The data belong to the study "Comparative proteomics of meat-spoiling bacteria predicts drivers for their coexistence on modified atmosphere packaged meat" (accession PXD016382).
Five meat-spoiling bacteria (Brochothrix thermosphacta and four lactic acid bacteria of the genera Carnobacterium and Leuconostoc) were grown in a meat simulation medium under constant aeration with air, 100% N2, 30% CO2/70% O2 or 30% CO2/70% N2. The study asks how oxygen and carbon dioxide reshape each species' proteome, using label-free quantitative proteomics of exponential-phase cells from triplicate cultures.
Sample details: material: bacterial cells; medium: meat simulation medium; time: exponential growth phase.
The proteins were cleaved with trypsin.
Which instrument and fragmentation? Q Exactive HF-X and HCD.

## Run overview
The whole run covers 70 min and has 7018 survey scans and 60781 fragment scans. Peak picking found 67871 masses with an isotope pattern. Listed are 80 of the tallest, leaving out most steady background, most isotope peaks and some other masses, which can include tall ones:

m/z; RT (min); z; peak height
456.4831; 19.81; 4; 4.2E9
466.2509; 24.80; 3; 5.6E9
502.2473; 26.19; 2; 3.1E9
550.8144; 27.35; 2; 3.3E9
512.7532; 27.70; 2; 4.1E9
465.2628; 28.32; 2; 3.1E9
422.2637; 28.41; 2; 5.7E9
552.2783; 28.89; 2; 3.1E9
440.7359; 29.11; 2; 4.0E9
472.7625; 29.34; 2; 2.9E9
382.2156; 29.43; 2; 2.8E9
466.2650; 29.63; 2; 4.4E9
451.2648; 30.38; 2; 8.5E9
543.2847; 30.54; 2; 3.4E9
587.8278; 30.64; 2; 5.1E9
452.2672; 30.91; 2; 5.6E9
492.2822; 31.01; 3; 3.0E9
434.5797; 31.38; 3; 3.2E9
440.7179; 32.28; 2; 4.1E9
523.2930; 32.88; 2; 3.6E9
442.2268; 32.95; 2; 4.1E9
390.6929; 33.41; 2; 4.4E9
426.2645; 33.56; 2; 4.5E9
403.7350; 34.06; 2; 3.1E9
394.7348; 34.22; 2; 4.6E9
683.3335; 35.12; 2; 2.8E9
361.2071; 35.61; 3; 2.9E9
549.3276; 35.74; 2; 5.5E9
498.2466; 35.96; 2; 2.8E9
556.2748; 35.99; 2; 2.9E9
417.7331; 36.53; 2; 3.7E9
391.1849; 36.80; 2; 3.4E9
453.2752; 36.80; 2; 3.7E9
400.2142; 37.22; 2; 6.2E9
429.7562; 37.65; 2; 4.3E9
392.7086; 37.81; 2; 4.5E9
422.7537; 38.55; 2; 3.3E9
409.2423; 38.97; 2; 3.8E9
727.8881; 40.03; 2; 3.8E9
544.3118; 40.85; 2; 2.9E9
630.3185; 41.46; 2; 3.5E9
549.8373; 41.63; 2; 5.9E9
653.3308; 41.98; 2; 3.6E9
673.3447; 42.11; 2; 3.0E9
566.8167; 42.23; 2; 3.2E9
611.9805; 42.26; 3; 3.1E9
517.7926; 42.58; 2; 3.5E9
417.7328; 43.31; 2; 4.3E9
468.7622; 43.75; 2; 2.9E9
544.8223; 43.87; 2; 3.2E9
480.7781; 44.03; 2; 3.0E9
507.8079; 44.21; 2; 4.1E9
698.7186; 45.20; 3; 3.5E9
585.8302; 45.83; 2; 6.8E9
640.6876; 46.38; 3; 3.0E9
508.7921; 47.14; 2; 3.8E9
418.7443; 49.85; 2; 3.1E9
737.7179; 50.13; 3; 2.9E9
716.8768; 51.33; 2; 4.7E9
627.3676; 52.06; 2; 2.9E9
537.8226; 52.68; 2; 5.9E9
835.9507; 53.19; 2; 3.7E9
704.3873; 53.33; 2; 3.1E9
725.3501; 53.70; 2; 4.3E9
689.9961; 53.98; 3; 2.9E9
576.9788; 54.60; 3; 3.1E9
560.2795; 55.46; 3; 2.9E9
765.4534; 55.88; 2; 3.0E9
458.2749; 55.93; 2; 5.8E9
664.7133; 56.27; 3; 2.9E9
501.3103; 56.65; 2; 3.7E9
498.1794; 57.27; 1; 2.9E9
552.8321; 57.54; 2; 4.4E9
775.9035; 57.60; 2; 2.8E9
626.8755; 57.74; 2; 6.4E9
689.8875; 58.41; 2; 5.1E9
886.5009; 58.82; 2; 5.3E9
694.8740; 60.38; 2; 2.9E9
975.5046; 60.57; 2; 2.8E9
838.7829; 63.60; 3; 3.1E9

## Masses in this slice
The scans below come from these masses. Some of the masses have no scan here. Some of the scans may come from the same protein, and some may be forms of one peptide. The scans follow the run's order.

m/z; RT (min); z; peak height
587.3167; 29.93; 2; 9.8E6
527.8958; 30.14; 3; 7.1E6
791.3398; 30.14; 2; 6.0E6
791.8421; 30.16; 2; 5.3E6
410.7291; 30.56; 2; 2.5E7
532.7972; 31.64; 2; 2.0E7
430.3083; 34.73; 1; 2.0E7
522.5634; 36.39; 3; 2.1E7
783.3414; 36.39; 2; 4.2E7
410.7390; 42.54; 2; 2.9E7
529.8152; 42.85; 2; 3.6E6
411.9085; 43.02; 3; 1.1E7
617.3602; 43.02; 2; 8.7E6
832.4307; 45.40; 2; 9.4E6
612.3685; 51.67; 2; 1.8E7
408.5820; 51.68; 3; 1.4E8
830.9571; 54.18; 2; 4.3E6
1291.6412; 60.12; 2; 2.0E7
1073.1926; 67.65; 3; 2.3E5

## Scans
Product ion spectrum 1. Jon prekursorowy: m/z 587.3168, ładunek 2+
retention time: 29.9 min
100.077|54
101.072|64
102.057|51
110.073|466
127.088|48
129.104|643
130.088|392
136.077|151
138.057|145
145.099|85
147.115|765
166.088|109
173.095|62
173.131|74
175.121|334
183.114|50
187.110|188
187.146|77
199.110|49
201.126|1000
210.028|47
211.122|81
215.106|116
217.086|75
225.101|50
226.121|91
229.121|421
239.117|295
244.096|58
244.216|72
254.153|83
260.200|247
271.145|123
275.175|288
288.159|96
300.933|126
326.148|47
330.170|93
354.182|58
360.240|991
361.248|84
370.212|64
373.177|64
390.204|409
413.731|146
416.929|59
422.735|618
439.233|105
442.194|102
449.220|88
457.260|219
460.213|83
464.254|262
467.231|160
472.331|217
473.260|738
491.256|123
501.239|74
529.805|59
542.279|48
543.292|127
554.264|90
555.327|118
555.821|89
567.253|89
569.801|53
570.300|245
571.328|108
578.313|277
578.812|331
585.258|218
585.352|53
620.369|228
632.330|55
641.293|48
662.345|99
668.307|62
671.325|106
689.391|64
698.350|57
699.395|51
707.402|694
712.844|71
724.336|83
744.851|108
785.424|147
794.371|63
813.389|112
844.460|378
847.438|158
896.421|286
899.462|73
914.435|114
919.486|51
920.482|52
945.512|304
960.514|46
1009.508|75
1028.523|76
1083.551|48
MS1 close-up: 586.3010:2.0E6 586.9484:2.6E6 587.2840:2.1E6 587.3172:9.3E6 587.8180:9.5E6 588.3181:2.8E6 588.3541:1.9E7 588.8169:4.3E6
Sequences that fit:
#1 DITHSSTATLK (very high, 99%)
Matched peaks: y1 +K at 147.115 | y2 +L at 260.200 | y3 +T at 361.248 | y6 +STA at 620.369 | y7 +S at 707.402 | y8 +H at 844.460 | y8++ at 422.735 | y9 +T at 945.512 | y9++ at 473.260 | y10++ +I at 529.805 | b2 +DI at 229.121 | b3 +T at 330.170 | b4 +H at 467.231 | b5 +S at 554.264 | b6 +S at 641.293 | b8 +TA at 813.389 | b9 +T at 914.435 | y1-H2O at 129.104 | y1-NH3 at 130.088 | y7-H2O at 689.391 | y8-H2O++ at 413.731 | y9-H2O++ at 464.254 | b4-H2O at 449.220 | b7-H2O at 724.336 | b9-H2O at 896.421 | b10-H2O at 1009.508 | a2 at 201.126 | a4 at 439.233 | p-H2O++ at 578.313 | TH-CO internal at 211.122 | HS internal at 225.101 | TH internal at 239.117 | THS internal at 326.148 | imm. H at 110.073 | p-H2O++ isotope at 578.812
Probably co-isolated: ATVM[Oxidation]EEYGYNKPNAR (3+, m/z 586.95): b2 at 173.095 | y1 at 175.121 | y4 at 457.260 | y5 at 585.352 | y6 at 699.395 | y8 at 919.486

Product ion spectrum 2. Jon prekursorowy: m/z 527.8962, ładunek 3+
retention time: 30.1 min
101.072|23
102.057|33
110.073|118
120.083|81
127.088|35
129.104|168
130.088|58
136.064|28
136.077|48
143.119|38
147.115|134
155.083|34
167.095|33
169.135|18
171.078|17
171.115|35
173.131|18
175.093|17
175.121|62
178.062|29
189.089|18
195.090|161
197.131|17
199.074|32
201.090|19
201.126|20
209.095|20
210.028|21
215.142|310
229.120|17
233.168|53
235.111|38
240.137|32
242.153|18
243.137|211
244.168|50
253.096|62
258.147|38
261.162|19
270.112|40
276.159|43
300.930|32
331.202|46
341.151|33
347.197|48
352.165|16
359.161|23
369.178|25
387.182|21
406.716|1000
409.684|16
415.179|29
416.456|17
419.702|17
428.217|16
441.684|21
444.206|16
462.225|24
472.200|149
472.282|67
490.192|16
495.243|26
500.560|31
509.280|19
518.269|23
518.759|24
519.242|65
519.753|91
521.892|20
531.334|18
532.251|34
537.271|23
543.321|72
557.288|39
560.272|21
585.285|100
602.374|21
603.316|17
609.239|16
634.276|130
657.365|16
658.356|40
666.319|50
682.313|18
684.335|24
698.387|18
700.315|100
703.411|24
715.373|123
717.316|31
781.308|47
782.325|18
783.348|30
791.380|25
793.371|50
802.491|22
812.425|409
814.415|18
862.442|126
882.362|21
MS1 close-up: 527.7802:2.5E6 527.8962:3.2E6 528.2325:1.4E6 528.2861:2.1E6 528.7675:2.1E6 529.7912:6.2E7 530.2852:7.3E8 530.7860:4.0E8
Sequences that fit:
#1 HGGYGLDTM[Oxidation]DGDAEK (very high, 99%)
Matched peaks: y1 +K at 147.115 | y2 +E at 276.159 | y3 +A at 347.197 | y4 +D at 462.225 | y6 +DG at 634.276 | y7 +M[Oxidation] at 781.308 | y8 +T at 882.362 | y8++ at 441.684 | b2 +HG at 195.090 | b4 +GY at 415.179 | b5 +G at 472.200 | b6 +L at 585.285 | b7 +D at 700.315 | y1-H2O at 129.104 | y1-NH3 at 130.088 | y2-H2O at 258.147 | y7-CH4SO at 717.316 | y8-CH4SO++ at 409.684 | y9-H2O++ at 490.192 | b8-H2O at 783.348 | b12-H2O++ at 609.239 | a2 at 167.095 | a4 at 387.182 | a5 at 444.206 | a6 at 557.288 | p-H2O+++ at 521.892 | imm. E at 102.057 | imm. H at 110.073 | imm. Y at 136.077

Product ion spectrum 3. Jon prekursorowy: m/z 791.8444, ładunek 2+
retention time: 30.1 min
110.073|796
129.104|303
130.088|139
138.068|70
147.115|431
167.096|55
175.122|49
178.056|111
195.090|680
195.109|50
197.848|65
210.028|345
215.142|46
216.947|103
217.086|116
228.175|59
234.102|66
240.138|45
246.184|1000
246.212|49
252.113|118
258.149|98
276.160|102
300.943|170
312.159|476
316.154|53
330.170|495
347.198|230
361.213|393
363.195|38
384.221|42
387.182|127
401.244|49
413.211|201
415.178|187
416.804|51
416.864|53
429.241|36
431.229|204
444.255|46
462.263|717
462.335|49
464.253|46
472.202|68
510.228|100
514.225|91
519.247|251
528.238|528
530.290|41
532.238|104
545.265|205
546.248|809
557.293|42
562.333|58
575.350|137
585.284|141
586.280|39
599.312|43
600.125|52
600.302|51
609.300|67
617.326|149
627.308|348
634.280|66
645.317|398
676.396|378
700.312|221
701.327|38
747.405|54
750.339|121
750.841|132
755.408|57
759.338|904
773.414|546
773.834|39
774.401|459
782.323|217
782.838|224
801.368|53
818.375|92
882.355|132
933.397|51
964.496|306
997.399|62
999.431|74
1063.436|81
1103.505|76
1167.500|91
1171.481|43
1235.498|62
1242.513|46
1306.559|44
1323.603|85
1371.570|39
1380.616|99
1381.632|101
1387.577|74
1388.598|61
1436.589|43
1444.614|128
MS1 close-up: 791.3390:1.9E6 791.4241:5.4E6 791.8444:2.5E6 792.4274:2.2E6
Sequences that fit:
#1 HGGYGLDTM[Oxidation]DGDAEK picked at isotope +1 (very high, 99%)
Matched peaks: y1 +K at 147.115 | y2 +E at 276.160 | y3 +A at 347.198 | y5 +GD at 519.247 | y6 +D at 634.280 | y8 +TM[Oxidation] at 882.355 | y9 +D at 997.399 | y11 +GL at 1167.500 | y13 +GY at 1387.577 | y14 +G at 1444.614 | b2 +HG at 195.090 | b3 +G at 252.113 | b4 +Y at 415.178 | b5 +G at 472.202 | b6 +L at 585.284 | b7 +D at 700.312 | b8 +T at 801.368 | b10 +M[Oxidation]D at 1063.436 | b12 +GD at 1235.498 | y1-H2O at 129.104 | y1-NH3 at 130.088 | y2-H2O at 258.149 | y3-NH3 at 330.170 | y9-CH4SO at 933.397 | y11-CH4SO at 1103.505 | y14-CH4SO at 1380.616 | b3-H2O at 234.102 | b10-CH4SO at 999.431 | b12-CH4SO at 1171.481 | b13-CH4SO at 1242.513 | b14-CH4SO at 1371.570 | a2 at 167.096 | a4 at 387.182 | a6 at 557.293 | p-CH4SO++ at 759.338 | p-H2O++ at 782.323 | p-NH3++ at 782.838 | imm. H at 110.073

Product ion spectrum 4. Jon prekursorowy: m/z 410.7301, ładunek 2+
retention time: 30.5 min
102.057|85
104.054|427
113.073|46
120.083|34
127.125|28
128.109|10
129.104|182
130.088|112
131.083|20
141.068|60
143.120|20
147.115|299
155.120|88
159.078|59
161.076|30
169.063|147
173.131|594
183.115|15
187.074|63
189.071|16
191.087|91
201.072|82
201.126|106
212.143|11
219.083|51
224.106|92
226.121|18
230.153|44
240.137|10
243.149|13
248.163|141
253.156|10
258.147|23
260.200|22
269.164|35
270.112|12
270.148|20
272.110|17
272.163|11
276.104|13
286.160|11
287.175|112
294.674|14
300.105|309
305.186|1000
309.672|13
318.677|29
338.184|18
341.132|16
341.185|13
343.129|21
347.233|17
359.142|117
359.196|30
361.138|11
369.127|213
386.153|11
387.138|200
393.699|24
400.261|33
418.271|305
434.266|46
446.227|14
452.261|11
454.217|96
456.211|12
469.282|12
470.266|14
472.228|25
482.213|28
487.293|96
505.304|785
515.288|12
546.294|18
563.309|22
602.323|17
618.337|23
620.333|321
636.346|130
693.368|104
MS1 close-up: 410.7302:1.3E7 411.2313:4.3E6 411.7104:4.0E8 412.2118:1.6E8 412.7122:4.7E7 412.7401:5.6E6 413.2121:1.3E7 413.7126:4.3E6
Sequences that fit:
#1 SLGESSLK (very high, 99%)
Matched peaks: y1 +K at 147.115 | y2 +L at 260.200 | y3 +S at 347.233 | y4 +S at 434.266 | y5 +E at 563.309 | y6 +G at 620.333 | b2 +SL at 201.126 | b3 +G at 258.147 | y1-H2O at 129.104 | y1-NH3 at 130.088 | y6-H2O at 602.323 | b2-H2O at 183.115 | b3-H2O at 240.137 | b5-H2O at 456.211 | a2 at 173.131 | a3 at 230.153 | GESS internal at 361.138 | imm. E at 102.057

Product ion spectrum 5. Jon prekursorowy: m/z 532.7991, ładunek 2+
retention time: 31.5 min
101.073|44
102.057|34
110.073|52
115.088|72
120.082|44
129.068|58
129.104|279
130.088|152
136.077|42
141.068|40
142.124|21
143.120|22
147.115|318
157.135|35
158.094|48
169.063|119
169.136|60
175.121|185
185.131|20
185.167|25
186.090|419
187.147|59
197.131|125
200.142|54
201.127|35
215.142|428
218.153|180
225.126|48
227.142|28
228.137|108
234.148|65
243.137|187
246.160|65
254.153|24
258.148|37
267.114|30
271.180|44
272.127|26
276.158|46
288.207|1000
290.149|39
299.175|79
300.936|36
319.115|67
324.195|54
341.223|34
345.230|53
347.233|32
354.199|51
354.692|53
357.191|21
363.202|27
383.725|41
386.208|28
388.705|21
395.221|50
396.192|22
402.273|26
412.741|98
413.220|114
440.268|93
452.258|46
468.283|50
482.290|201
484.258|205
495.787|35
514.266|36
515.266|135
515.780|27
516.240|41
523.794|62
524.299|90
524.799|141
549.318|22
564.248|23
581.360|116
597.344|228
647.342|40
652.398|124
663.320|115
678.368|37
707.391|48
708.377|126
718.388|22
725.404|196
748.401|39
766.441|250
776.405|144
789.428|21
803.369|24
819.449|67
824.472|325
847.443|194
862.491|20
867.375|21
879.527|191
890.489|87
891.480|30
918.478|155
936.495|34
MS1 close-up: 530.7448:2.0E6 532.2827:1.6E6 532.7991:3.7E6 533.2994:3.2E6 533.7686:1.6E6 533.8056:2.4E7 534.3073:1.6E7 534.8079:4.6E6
Sequences that fit:
#1 ERDYVLAAK (high, 95%)
Matched peaks: y1 +K at 147.115 | y2 +A at 218.153 | y4 +LA at 402.273 | b4 at 564.248 | b5 +V at 663.320 | b6 +L at 776.405 | b6++ at 388.705 | b7 +A at 847.443 | b8 +A at 918.478 | y1-H2O at 129.104 | y1-NH3 at 130.088 | y2-H2O at 200.142 | y2-NH3 at 201.127 | y3-H2O at 271.180 | y6-NH3++ at 324.195 | a1 at 102.057 | a7 at 819.449 | a8 at 890.489 | p-H2O++ at 523.794 | imm. Y at 136.077

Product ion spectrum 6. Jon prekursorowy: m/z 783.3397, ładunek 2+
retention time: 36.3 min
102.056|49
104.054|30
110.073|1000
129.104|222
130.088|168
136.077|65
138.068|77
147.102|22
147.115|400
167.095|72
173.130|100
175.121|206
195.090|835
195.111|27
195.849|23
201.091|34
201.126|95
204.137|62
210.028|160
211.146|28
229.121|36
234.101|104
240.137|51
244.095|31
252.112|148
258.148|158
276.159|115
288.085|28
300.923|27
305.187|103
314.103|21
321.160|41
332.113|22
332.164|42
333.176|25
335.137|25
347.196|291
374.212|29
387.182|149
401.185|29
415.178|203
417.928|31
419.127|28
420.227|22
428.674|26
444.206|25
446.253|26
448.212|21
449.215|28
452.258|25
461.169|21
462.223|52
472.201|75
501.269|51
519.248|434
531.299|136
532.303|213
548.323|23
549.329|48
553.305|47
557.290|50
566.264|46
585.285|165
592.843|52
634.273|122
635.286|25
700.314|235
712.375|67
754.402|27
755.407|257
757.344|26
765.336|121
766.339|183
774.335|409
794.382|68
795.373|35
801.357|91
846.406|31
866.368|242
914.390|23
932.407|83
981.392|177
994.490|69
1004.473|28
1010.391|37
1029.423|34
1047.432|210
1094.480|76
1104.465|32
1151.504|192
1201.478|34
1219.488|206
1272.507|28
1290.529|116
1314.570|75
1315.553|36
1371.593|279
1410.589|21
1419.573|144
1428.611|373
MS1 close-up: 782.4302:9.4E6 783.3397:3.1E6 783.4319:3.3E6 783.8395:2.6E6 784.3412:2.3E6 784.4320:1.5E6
Relative to scan 2, this peptide measures about 16.00 Da lighter. The peaks in common include scan 2's b5, b6, b7, y1, y2, y3, y4 and y6. Shifted by that mass: scan 2's y8 to 866.368.
Sequences that fit:
#1 HGGYGLDTMDGDAEK (very high, 99%)
Matched peaks: y1 +K at 147.115 | y2 +E at 276.159 | y3 +A at 347.196 | y4 +D at 462.223 | y5 +G at 519.248 | y6 +D at 634.273 | y8 +TM at 866.368 | y9 +D at 981.392 | y10 +L at 1094.480 | y11 +G at 1151.504 | y12 +Y at 1314.570 | y13 +G at 1371.593 | y14 +G at 1428.611 | b2 +HG at 195.090 | b3 +G at 252.112 | b4 +Y at 415.178 | b5 +G at 472.201 | b6 +L at 585.285 | b7 +D at 700.314 | b8 +T at 801.357 | b8++ at 401.185 | b9 +M at 932.407 | b10 +D at 1047.432 | b11 +G at 1104.465 | b12 +D at 1219.488 | b13 +A at 1290.529 | b14 +E at 1419.573 | y1-H2O at 129.104 | y1-NH3 at 130.088 | y2-H2O at 258.148 | b3-H2O at 234.101 | b9-H2O at 914.390 | b10-H2O at 1029.423 | b12-H2O at 1201.478 | b13-H2O at 1272.507 | a2 at 167.095 | a4 at 387.182 | a5 at 444.206 | a6 at 557.290 | p-H2O++ at 774.335 | AE internal at 201.091 | LD-CO internal at 201.126 | LD internal at 229.121 | GDA internal at 244.095 | DGD internal at 288.085 | GGYG internal at 335.137 | MDGD internal at 419.127 | imm. E at 102.056 | imm. M at 104.054 | imm. H at 110.073 | imm. Y at 136.077

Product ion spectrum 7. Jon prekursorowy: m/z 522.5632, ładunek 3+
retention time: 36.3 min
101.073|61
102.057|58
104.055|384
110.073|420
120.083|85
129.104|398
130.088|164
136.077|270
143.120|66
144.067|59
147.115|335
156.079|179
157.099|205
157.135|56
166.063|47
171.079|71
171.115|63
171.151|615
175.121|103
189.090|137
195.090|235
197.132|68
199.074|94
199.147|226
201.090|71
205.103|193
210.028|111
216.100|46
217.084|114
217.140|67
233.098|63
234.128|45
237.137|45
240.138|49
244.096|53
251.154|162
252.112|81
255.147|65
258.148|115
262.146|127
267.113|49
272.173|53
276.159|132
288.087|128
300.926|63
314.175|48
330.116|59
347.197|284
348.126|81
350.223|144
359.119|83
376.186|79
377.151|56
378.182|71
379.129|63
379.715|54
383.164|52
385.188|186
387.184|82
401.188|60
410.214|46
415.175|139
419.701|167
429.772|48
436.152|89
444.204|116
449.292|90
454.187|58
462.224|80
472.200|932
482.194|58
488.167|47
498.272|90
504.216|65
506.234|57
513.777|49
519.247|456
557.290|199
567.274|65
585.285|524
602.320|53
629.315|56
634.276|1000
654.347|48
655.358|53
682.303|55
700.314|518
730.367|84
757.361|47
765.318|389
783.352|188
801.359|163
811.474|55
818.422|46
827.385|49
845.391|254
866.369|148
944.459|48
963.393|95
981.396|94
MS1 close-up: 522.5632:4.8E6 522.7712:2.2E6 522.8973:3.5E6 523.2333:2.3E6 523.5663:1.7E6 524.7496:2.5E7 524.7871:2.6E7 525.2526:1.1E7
Same neutral mass as scan 6, at another charge and at about the same time. The peaks in common include scan 6's y1, y2, y3, y4, y5, y6, y8 and y9.
Sequences that fit:
#1 HGGYGLDTMDGDAEK (very high, 99%)
Matched peaks: y1 +K at 147.115 | y2 +E at 276.159 | y3 +A at 347.197 | y4 +D at 462.224 | y5 +G at 519.247 | y6 +D at 634.276 | y7 +M at 765.318 | y7++ at 383.164 | y8 +T at 866.369 | y9 +D at 981.396 | b2 +HG at 195.090 | b3 +G at 252.112 | b4 +Y at 415.175 | b5 +G at 472.200 | b6 +L at 585.285 | b7 +D at 700.314 | b8 +T at 801.359 | b8++ at 401.188 | y1-H2O at 129.104 | y1-NH3 at 130.088 | y2-H2O at 258.148 | y9-H2O at 963.393 | y9-H2O++ at 482.194 | b5-H2O at 454.187 | b6-H2O at 567.274 | b7-H2O at 682.303 | b8-H2O at 783.352 | a4 at 387.184 | a5 at 444.204 | a6 at 557.290 | GL-CO internal at 143.120 | GL internal at 171.115 | DT-CO internal at 189.090 | DT-H2O internal at 199.074 | AE internal at 201.090 | TM-CO internal at 205.103 | DT internal at 217.084 | TM internal at 233.098 | GDA internal at 244.096 | DGD internal at 288.087 | DTM-H2O internal at 330.116 | DTM internal at 348.126 | imm. E at 102.057 | imm. M at 104.055 | imm. H at 110.073 | imm. Y at 136.077

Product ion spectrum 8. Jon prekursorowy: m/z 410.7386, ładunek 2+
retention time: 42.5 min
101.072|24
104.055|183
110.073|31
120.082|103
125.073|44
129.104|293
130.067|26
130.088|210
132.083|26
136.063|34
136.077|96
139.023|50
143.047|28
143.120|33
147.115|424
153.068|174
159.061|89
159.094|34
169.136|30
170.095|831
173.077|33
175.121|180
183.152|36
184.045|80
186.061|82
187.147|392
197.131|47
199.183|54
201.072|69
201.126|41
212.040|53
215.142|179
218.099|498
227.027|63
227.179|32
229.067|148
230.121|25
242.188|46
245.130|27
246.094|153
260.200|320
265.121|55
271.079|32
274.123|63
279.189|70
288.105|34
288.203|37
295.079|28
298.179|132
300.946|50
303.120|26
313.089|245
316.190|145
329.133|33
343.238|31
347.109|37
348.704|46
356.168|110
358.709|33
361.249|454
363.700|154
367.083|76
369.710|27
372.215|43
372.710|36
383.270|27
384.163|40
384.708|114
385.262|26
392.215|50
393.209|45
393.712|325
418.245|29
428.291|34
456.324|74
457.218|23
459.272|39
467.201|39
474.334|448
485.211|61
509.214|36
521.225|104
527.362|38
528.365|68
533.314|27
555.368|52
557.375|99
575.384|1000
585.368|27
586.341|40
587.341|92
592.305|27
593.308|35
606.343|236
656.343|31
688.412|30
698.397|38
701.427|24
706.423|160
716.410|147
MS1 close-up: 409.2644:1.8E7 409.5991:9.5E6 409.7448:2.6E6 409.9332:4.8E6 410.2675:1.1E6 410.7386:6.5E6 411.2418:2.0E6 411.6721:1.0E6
Sequences that fit:
#1 NMTLTLK (very high, 99%)
Matched peaks: y1 +K at 147.115 | y2 +L at 260.200 | y3 +T at 361.249 | y4 +L at 474.334 | y5 +T at 575.384 | y6 +M at 706.423 | b2 +NM at 246.094 | y1-H2O at 129.104 | y1-NH3 at 130.088 | y2-H2O at 242.188 | y3-H2O at 343.238 | y4-H2O at 456.324 | y5-H2O at 557.375 | y5-H2O++ at 279.189 | y6-H2O at 688.412 | b2-NH3 at 229.067 | b3-H2O at 329.133 | a2 at 218.099 | TLT-H2O internal at 298.179 | TLT internal at 316.190 | imm. M at 104.055

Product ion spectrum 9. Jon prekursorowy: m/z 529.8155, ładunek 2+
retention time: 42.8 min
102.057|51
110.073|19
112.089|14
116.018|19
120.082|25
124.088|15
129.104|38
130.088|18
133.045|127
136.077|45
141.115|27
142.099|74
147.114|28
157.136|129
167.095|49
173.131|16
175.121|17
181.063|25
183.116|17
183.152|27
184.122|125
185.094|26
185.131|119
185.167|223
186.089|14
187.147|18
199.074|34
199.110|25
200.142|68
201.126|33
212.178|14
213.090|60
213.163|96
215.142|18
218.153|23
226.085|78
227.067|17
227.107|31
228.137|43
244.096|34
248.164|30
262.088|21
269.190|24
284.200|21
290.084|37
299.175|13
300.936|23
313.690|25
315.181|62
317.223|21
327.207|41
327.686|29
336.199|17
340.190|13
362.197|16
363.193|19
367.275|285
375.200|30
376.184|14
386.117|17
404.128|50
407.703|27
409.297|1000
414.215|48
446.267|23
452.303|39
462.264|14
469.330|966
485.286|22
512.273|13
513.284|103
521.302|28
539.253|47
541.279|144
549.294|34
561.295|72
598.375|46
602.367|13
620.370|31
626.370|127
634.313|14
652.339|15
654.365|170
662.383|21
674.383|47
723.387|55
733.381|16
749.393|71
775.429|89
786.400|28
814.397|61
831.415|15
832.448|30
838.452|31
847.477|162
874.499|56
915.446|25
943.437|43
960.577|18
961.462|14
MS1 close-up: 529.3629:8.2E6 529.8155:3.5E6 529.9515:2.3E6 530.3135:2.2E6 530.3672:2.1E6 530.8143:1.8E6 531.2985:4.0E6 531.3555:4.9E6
Sequences that fit:
#1 ALVTIN[Deamidated]EVAK (high, 90%)
Matched peaks: y1 +K at 147.114 | y2 +A at 218.153 | y3 +V at 317.223 | y4 +E at 446.267 | y5 +N[Deamidated] at 561.295 | y6 +I at 674.383 | y7 +T at 775.429 | y8 +V at 874.499 | b2 +AL at 185.131 | b3 +V at 284.200 | y1-H2O at 129.104 | y1-NH3 at 130.088 | y2-H2O at 200.142 | y2-NH3 at 201.126 | y9-H2O++ at 485.286 | a2 at 157.136 | p-NH3++ at 521.302 | imm. E at 102.057

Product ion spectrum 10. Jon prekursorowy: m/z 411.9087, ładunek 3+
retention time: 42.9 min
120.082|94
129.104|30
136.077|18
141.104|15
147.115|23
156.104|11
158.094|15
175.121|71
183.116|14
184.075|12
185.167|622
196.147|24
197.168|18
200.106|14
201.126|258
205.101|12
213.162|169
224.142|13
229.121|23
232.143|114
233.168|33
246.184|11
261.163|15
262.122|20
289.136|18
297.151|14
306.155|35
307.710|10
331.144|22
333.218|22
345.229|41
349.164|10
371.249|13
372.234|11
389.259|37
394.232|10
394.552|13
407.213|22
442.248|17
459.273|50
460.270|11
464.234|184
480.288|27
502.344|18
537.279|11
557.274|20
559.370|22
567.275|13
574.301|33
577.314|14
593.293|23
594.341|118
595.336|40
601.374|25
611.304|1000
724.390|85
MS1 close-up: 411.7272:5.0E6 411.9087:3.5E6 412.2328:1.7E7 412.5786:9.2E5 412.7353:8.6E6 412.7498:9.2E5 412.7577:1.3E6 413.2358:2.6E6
Sequences that fit:
#1 KFILGTDNIGR (very high, 99%)
Matched peaks: y1 +R at 175.121 | y2 +G at 232.143 | y3 +I at 345.229 | y4 +N at 459.273 | y5 +D at 574.301 | b3 +KFI at 389.259 | b4 +L at 502.344 | b5 +G at 559.370 | y1-NH3 at 158.094 | y4-NH3 at 442.248 | y5-NH3 at 557.274 | b3-H2O at 371.249 | b3-NH3 at 372.234 | imm. F at 120.082

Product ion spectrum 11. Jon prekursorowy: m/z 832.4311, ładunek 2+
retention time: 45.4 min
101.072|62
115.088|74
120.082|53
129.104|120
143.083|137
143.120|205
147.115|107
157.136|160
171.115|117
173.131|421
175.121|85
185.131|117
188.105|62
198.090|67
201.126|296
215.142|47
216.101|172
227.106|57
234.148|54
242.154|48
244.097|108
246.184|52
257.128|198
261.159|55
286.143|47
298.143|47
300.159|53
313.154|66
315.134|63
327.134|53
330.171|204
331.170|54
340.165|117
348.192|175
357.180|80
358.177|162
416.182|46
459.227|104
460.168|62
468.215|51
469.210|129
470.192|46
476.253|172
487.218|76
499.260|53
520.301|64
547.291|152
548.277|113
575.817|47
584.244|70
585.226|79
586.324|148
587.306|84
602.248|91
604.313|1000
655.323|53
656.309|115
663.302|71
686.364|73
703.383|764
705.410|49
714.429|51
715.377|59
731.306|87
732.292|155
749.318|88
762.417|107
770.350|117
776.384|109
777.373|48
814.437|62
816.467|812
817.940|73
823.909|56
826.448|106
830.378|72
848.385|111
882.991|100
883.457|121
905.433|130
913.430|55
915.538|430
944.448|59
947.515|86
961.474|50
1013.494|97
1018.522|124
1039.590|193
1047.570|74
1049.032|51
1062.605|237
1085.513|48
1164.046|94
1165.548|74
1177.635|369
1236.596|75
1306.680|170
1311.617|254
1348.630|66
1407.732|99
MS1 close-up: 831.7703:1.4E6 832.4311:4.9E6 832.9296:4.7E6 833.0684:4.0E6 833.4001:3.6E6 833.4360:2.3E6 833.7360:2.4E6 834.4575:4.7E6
Sequences that fit:
#1 AANTEDFVIVGAQNSK (very high, 99%)
Matched peaks: y1 +K at 147.115 | y2 +S at 234.148 | y3 +N at 348.192 | y4 +Q at 476.253 | y5 +A at 547.291 | y6 +G at 604.313 | y7 +V at 703.383 | y8 +I at 816.467 | y9 +V at 915.538 | y10 +F at 1062.605 | y11 +D at 1177.635 | y12 +E at 1306.680 | y13 +T at 1407.732 | b2 +AA at 143.083 | b3 +N at 257.128 | b4 +T at 358.177 | b5 +E at 487.218 | b6 +D at 602.248 | b7 +F at 749.318 | b8 +V at 848.385 | b9 +I at 961.474 | y1-H2O at 129.104 | y4-NH3 at 459.227 | b4-H2O at 340.165 | b5-H2O at 469.210 | b5-NH3 at 470.192 | b6-H2O at 584.244 | b6-NH3 at 585.226 | b7-H2O at 731.306 | b7-NH3 at 732.292 | b8-H2O at 830.378 | b9-NH3 at 944.448 | a2 at 115.088 | p-NH3++ at 823.909 | NT-CO internal at 188.105 | NT-H2O internal at 198.090 | NT internal at 216.101 | ANTE internal at 416.182 | imm. Q at 101.072 | imm. F at 120.082
Probably co-isolated: AIDQAM[Oxidation]IELDGTENK (2+, m/z 832.41): b2 at 185.131 | y2 at 261.159 | b3 at 300.159 | b5 at 499.260 | y5 at 548.277 | y6 at 663.302 | y7 at 776.384 | y8 at 905.433 | y9 at 1018.522 | y10 at 1165.548 | y11 at 1236.596

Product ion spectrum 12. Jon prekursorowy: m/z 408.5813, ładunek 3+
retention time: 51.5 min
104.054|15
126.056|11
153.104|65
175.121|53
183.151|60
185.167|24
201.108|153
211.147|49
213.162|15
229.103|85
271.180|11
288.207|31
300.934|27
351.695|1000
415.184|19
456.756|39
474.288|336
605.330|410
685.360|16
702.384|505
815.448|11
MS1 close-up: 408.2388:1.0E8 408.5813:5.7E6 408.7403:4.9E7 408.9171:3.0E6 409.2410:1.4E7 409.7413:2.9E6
Sequences that fit:
#1 LVVPGFIDVHK (high, 90%)
Matched peaks: y7 at 815.448 | y8++ +P at 456.756 | b2 +LV at 213.162 | a2 at 185.167

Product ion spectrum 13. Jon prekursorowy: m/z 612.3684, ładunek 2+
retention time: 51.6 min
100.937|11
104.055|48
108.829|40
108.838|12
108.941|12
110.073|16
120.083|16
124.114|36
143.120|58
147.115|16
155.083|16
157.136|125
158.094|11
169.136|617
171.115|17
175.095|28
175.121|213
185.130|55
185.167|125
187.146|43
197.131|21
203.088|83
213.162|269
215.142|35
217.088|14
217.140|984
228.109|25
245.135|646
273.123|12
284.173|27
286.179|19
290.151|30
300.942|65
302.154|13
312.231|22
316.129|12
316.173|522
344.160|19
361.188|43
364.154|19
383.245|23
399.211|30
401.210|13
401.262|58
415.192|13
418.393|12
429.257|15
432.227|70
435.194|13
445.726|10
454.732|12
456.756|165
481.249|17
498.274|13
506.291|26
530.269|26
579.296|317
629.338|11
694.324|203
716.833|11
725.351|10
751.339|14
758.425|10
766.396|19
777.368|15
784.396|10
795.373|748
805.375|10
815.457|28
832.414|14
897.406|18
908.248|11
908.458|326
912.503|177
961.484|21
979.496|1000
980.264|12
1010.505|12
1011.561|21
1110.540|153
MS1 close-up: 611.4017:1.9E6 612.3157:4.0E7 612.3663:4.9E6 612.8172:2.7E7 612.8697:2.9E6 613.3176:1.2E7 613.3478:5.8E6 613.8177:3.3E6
The same neutral mass as scan 12, in a different charge state and at about the same time. Shared peaks include scan 12's b2, y7 and y8++.
Sequences that fit:
#1 LVVPGFIDVHK (high, 90%)
Matched peaks: y1 +K at 147.115 | y2 +H at 284.173 | y3 +V at 383.245 | y4 +D at 498.274 | y6 +FI at 758.425 | y7 +G at 815.457 | y8 +P at 912.503 | y8++ at 456.756 | y9++ +V at 506.291 | b2 +LV at 213.162 | b3 +V at 312.231 | y4-NH3 at 481.249 | a2 at 185.167 | imm. H at 110.073 | imm. F at 120.083
Probably co-isolated: IMAITDFAADR (2+, m/z 612.32): y1 at 175.121 | b2 at 245.135 | y2 at 290.151 | b3 at 316.173 | y3 at 361.188 | b4 at 429.257 | y4 at 432.227 | y5 at 579.296 | y6 at 694.324 | y7 at 795.373 | y8 at 908.458 | y9 at 979.496 | y10 at 1110.540

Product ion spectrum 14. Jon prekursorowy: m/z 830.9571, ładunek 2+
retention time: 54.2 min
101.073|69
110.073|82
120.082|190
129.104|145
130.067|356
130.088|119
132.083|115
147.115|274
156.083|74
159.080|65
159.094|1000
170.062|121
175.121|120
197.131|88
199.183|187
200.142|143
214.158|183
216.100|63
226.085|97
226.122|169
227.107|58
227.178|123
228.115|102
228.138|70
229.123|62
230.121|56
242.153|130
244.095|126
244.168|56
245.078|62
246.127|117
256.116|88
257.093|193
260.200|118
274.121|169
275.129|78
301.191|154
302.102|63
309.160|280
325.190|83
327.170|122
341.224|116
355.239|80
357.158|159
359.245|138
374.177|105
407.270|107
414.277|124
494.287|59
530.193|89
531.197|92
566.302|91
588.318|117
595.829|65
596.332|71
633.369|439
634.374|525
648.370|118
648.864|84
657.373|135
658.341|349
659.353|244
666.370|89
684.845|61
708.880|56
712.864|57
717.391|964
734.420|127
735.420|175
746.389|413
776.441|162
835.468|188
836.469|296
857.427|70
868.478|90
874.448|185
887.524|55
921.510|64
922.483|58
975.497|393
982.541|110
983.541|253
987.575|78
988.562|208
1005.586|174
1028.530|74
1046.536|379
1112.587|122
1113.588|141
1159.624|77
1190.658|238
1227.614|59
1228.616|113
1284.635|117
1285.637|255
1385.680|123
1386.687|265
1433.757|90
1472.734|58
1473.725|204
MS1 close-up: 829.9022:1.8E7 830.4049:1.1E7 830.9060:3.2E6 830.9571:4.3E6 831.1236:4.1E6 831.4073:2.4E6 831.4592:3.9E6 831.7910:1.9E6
Sequences that fit:
#1 NLPPNSGLPIPGWNGK (high, 90%)
Matched peaks: y1 +K at 147.115 | y6 at 658.341 | y8 +PI at 868.478 | y14 at 1433.757 | y14++ at 717.391 | b2 +NL at 228.138 | b3 +P at 325.190 | y1-H2O at 129.104 | y1-NH3 at 130.088 | y14-NH3++ at 708.880 | a2 at 200.142 | PPN internal at 309.160 | PPNSGL internal at 566.302 | imm. W at 159.094
Probably co-isolated: QLLELAHVTPQTLATQSANDALR (3+, m/z 830.79): y1 at 175.121 | b2 at 242.153 | b3 at 355.239 | y3 at 359.245 | y5 at 588.318 | y6 at 659.353 | y7 at 746.389 | y8 at 874.448 | y9 at 975.497 | b9 at 1005.586 | y10 at 1046.536 | y11 at 1159.624

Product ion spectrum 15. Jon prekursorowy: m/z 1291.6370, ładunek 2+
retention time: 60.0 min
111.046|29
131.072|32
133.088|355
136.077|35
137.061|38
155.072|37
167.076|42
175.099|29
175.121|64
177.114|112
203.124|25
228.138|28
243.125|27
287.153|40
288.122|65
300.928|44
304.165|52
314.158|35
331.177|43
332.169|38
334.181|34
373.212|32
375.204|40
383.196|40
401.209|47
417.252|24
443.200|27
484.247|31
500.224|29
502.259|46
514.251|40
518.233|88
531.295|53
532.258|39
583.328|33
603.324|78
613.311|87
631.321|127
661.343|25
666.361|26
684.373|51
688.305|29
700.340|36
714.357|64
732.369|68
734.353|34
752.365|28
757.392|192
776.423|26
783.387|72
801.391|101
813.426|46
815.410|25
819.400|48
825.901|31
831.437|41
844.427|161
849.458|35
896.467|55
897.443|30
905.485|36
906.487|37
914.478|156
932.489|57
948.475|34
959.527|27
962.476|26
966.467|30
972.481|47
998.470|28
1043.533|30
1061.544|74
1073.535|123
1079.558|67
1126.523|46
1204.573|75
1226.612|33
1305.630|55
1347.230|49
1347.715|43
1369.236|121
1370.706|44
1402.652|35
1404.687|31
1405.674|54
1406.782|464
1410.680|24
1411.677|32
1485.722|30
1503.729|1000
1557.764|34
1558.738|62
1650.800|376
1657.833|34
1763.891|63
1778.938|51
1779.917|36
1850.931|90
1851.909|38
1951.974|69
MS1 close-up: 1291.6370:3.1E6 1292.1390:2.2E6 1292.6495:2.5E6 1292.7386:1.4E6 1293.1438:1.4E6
Sequences that fit:
#1 MVTEGITSLFPTTMTQSPENIER (high, 90%)
Matched peaks: y1 +R at 175.121 | y2 +E at 304.165 | y3 +I at 417.252 | y4 +N at 531.295 | y6 +PE at 757.392 | y7 +S at 844.427 | y8 +Q at 972.481 | y9 +T at 1073.535 | y10 +M at 1204.573 | y11 +T at 1305.630 | y13 +PT at 1503.729 | y13++ at 752.365 | y14 +F at 1650.800 | y14++ at 825.901 | y15 +L at 1763.891 | y16 +S at 1850.931 | y17 +T at 1951.974 | y19++ +GI at 1061.544 | b3 +MVT at 332.169 | b5 +EG at 518.233 | b6 +I at 631.321 | b7 +T at 732.369 | b8 +S at 819.400 | b9 +L at 932.489 | b10 +F at 1079.558 | y13-H2O at 1485.722 | b3-H2O at 314.158 | b4-H2O at 443.200 | b5-H2O at 500.224 | b6-H2O at 613.311 | b7-H2O at 714.357 | b8-H2O at 801.391 | b9-H2O at 914.478 | a2 at 203.124 | a6 at 603.324 | NI internal at 228.138 | TEG internal at 288.122 | TEGI internal at 401.209

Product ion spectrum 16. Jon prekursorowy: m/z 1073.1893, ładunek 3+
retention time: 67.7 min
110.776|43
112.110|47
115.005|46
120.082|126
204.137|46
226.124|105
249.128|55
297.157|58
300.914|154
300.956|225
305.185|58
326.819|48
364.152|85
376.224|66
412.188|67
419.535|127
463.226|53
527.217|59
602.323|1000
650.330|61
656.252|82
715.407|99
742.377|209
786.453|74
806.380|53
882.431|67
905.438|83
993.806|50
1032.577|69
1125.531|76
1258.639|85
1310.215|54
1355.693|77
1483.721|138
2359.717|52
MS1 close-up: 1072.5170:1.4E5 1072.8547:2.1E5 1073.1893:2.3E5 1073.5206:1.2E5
Sequences that fit:
#1 FTDVIDDVGYMIDFTPQADDELIPEATGK picked at isotope +2 (high, 90%)
Matched peaks: y2 +GK at 204.137 | y3 +T at 305.185 | y4 +A at 376.224 | y6 +PE at 602.323 | y7 +I at 715.407 | y12 at 1258.639 | y14++ +PQ at 742.377 | b2 +FT at 249.128 | b3 +D at 364.152 | b4 +V at 463.226 | b8 at 905.438 | b10 +GY at 1125.531 | PQ internal at 226.124 | PQAD internal at 412.188 | PQADD internal at 527.217 | imm. F at 120.082

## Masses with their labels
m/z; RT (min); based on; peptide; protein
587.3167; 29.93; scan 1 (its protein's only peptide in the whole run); DITHSSTATLK; ABC transporter permease (A0A9Q3SVX6) (rests on one peptide)
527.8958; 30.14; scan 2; HGGYGLDTM[Oxidation]DGDAEK; nagA
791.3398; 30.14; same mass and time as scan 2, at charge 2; HGGYGLDTM[Oxidation]DGDAEK; nagA
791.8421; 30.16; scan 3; HGGYGLDTM[Oxidation]DGDAEK picked at isotope +1; nagA
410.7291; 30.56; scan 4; SLGESSLK; ABC transporter permease (A0AB35G005)
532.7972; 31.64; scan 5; ERDYVLAAK; ABC transporter permease (A0AB35G005)
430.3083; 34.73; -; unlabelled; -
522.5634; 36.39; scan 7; HGGYGLDTMDGDAEK; nagA
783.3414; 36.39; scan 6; HGGYGLDTMDGDAEK; nagA
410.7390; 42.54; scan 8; NMTLTLK; ABC transporter permease (A0AB35G005)
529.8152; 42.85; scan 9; ALVTIN[Deamidated]EVAK; nagA
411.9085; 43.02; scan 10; KFILGTDNIGR; ABC transporter permease (A0AB35G005)
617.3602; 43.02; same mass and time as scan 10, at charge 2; KFILGTDNIGR; ABC transporter permease (A0AB35G005)
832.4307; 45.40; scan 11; AANTEDFVIVGAQNSK; ABC transporter permease (A0AB35G005)
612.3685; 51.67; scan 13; LVVPGFIDVHK; nagA
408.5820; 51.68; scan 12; LVVPGFIDVHK; nagA
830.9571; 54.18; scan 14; NLPPNSGLPIPGWNGK; ABC transporter permease (A0AB35G005)
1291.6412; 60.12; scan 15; MVTEGITSLFPTTMTQSPENIER; nagA
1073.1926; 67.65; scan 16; FTDVIDDVGYMIDFTPQADDELIPEATGK picked at isotope +2; nagA

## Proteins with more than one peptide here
- Scans 2, 3, 6, 7, 9, 12, 13, 15 and 16: 5 peptides of N-acetylglucosamine-6-phosphate deacetylase (nagA, A0AB35G2M3). These scans cover residues 24-78 and 86-118 of its 381 residues.
- Scans 4, 5, 8, 10, 11 and 14: 6 peptides of ABC transporter permease (KII88_05400, A0AB35G005). These scans cover residues 2-17, 82-97, 120-130 and 224-247 of its 343 residues.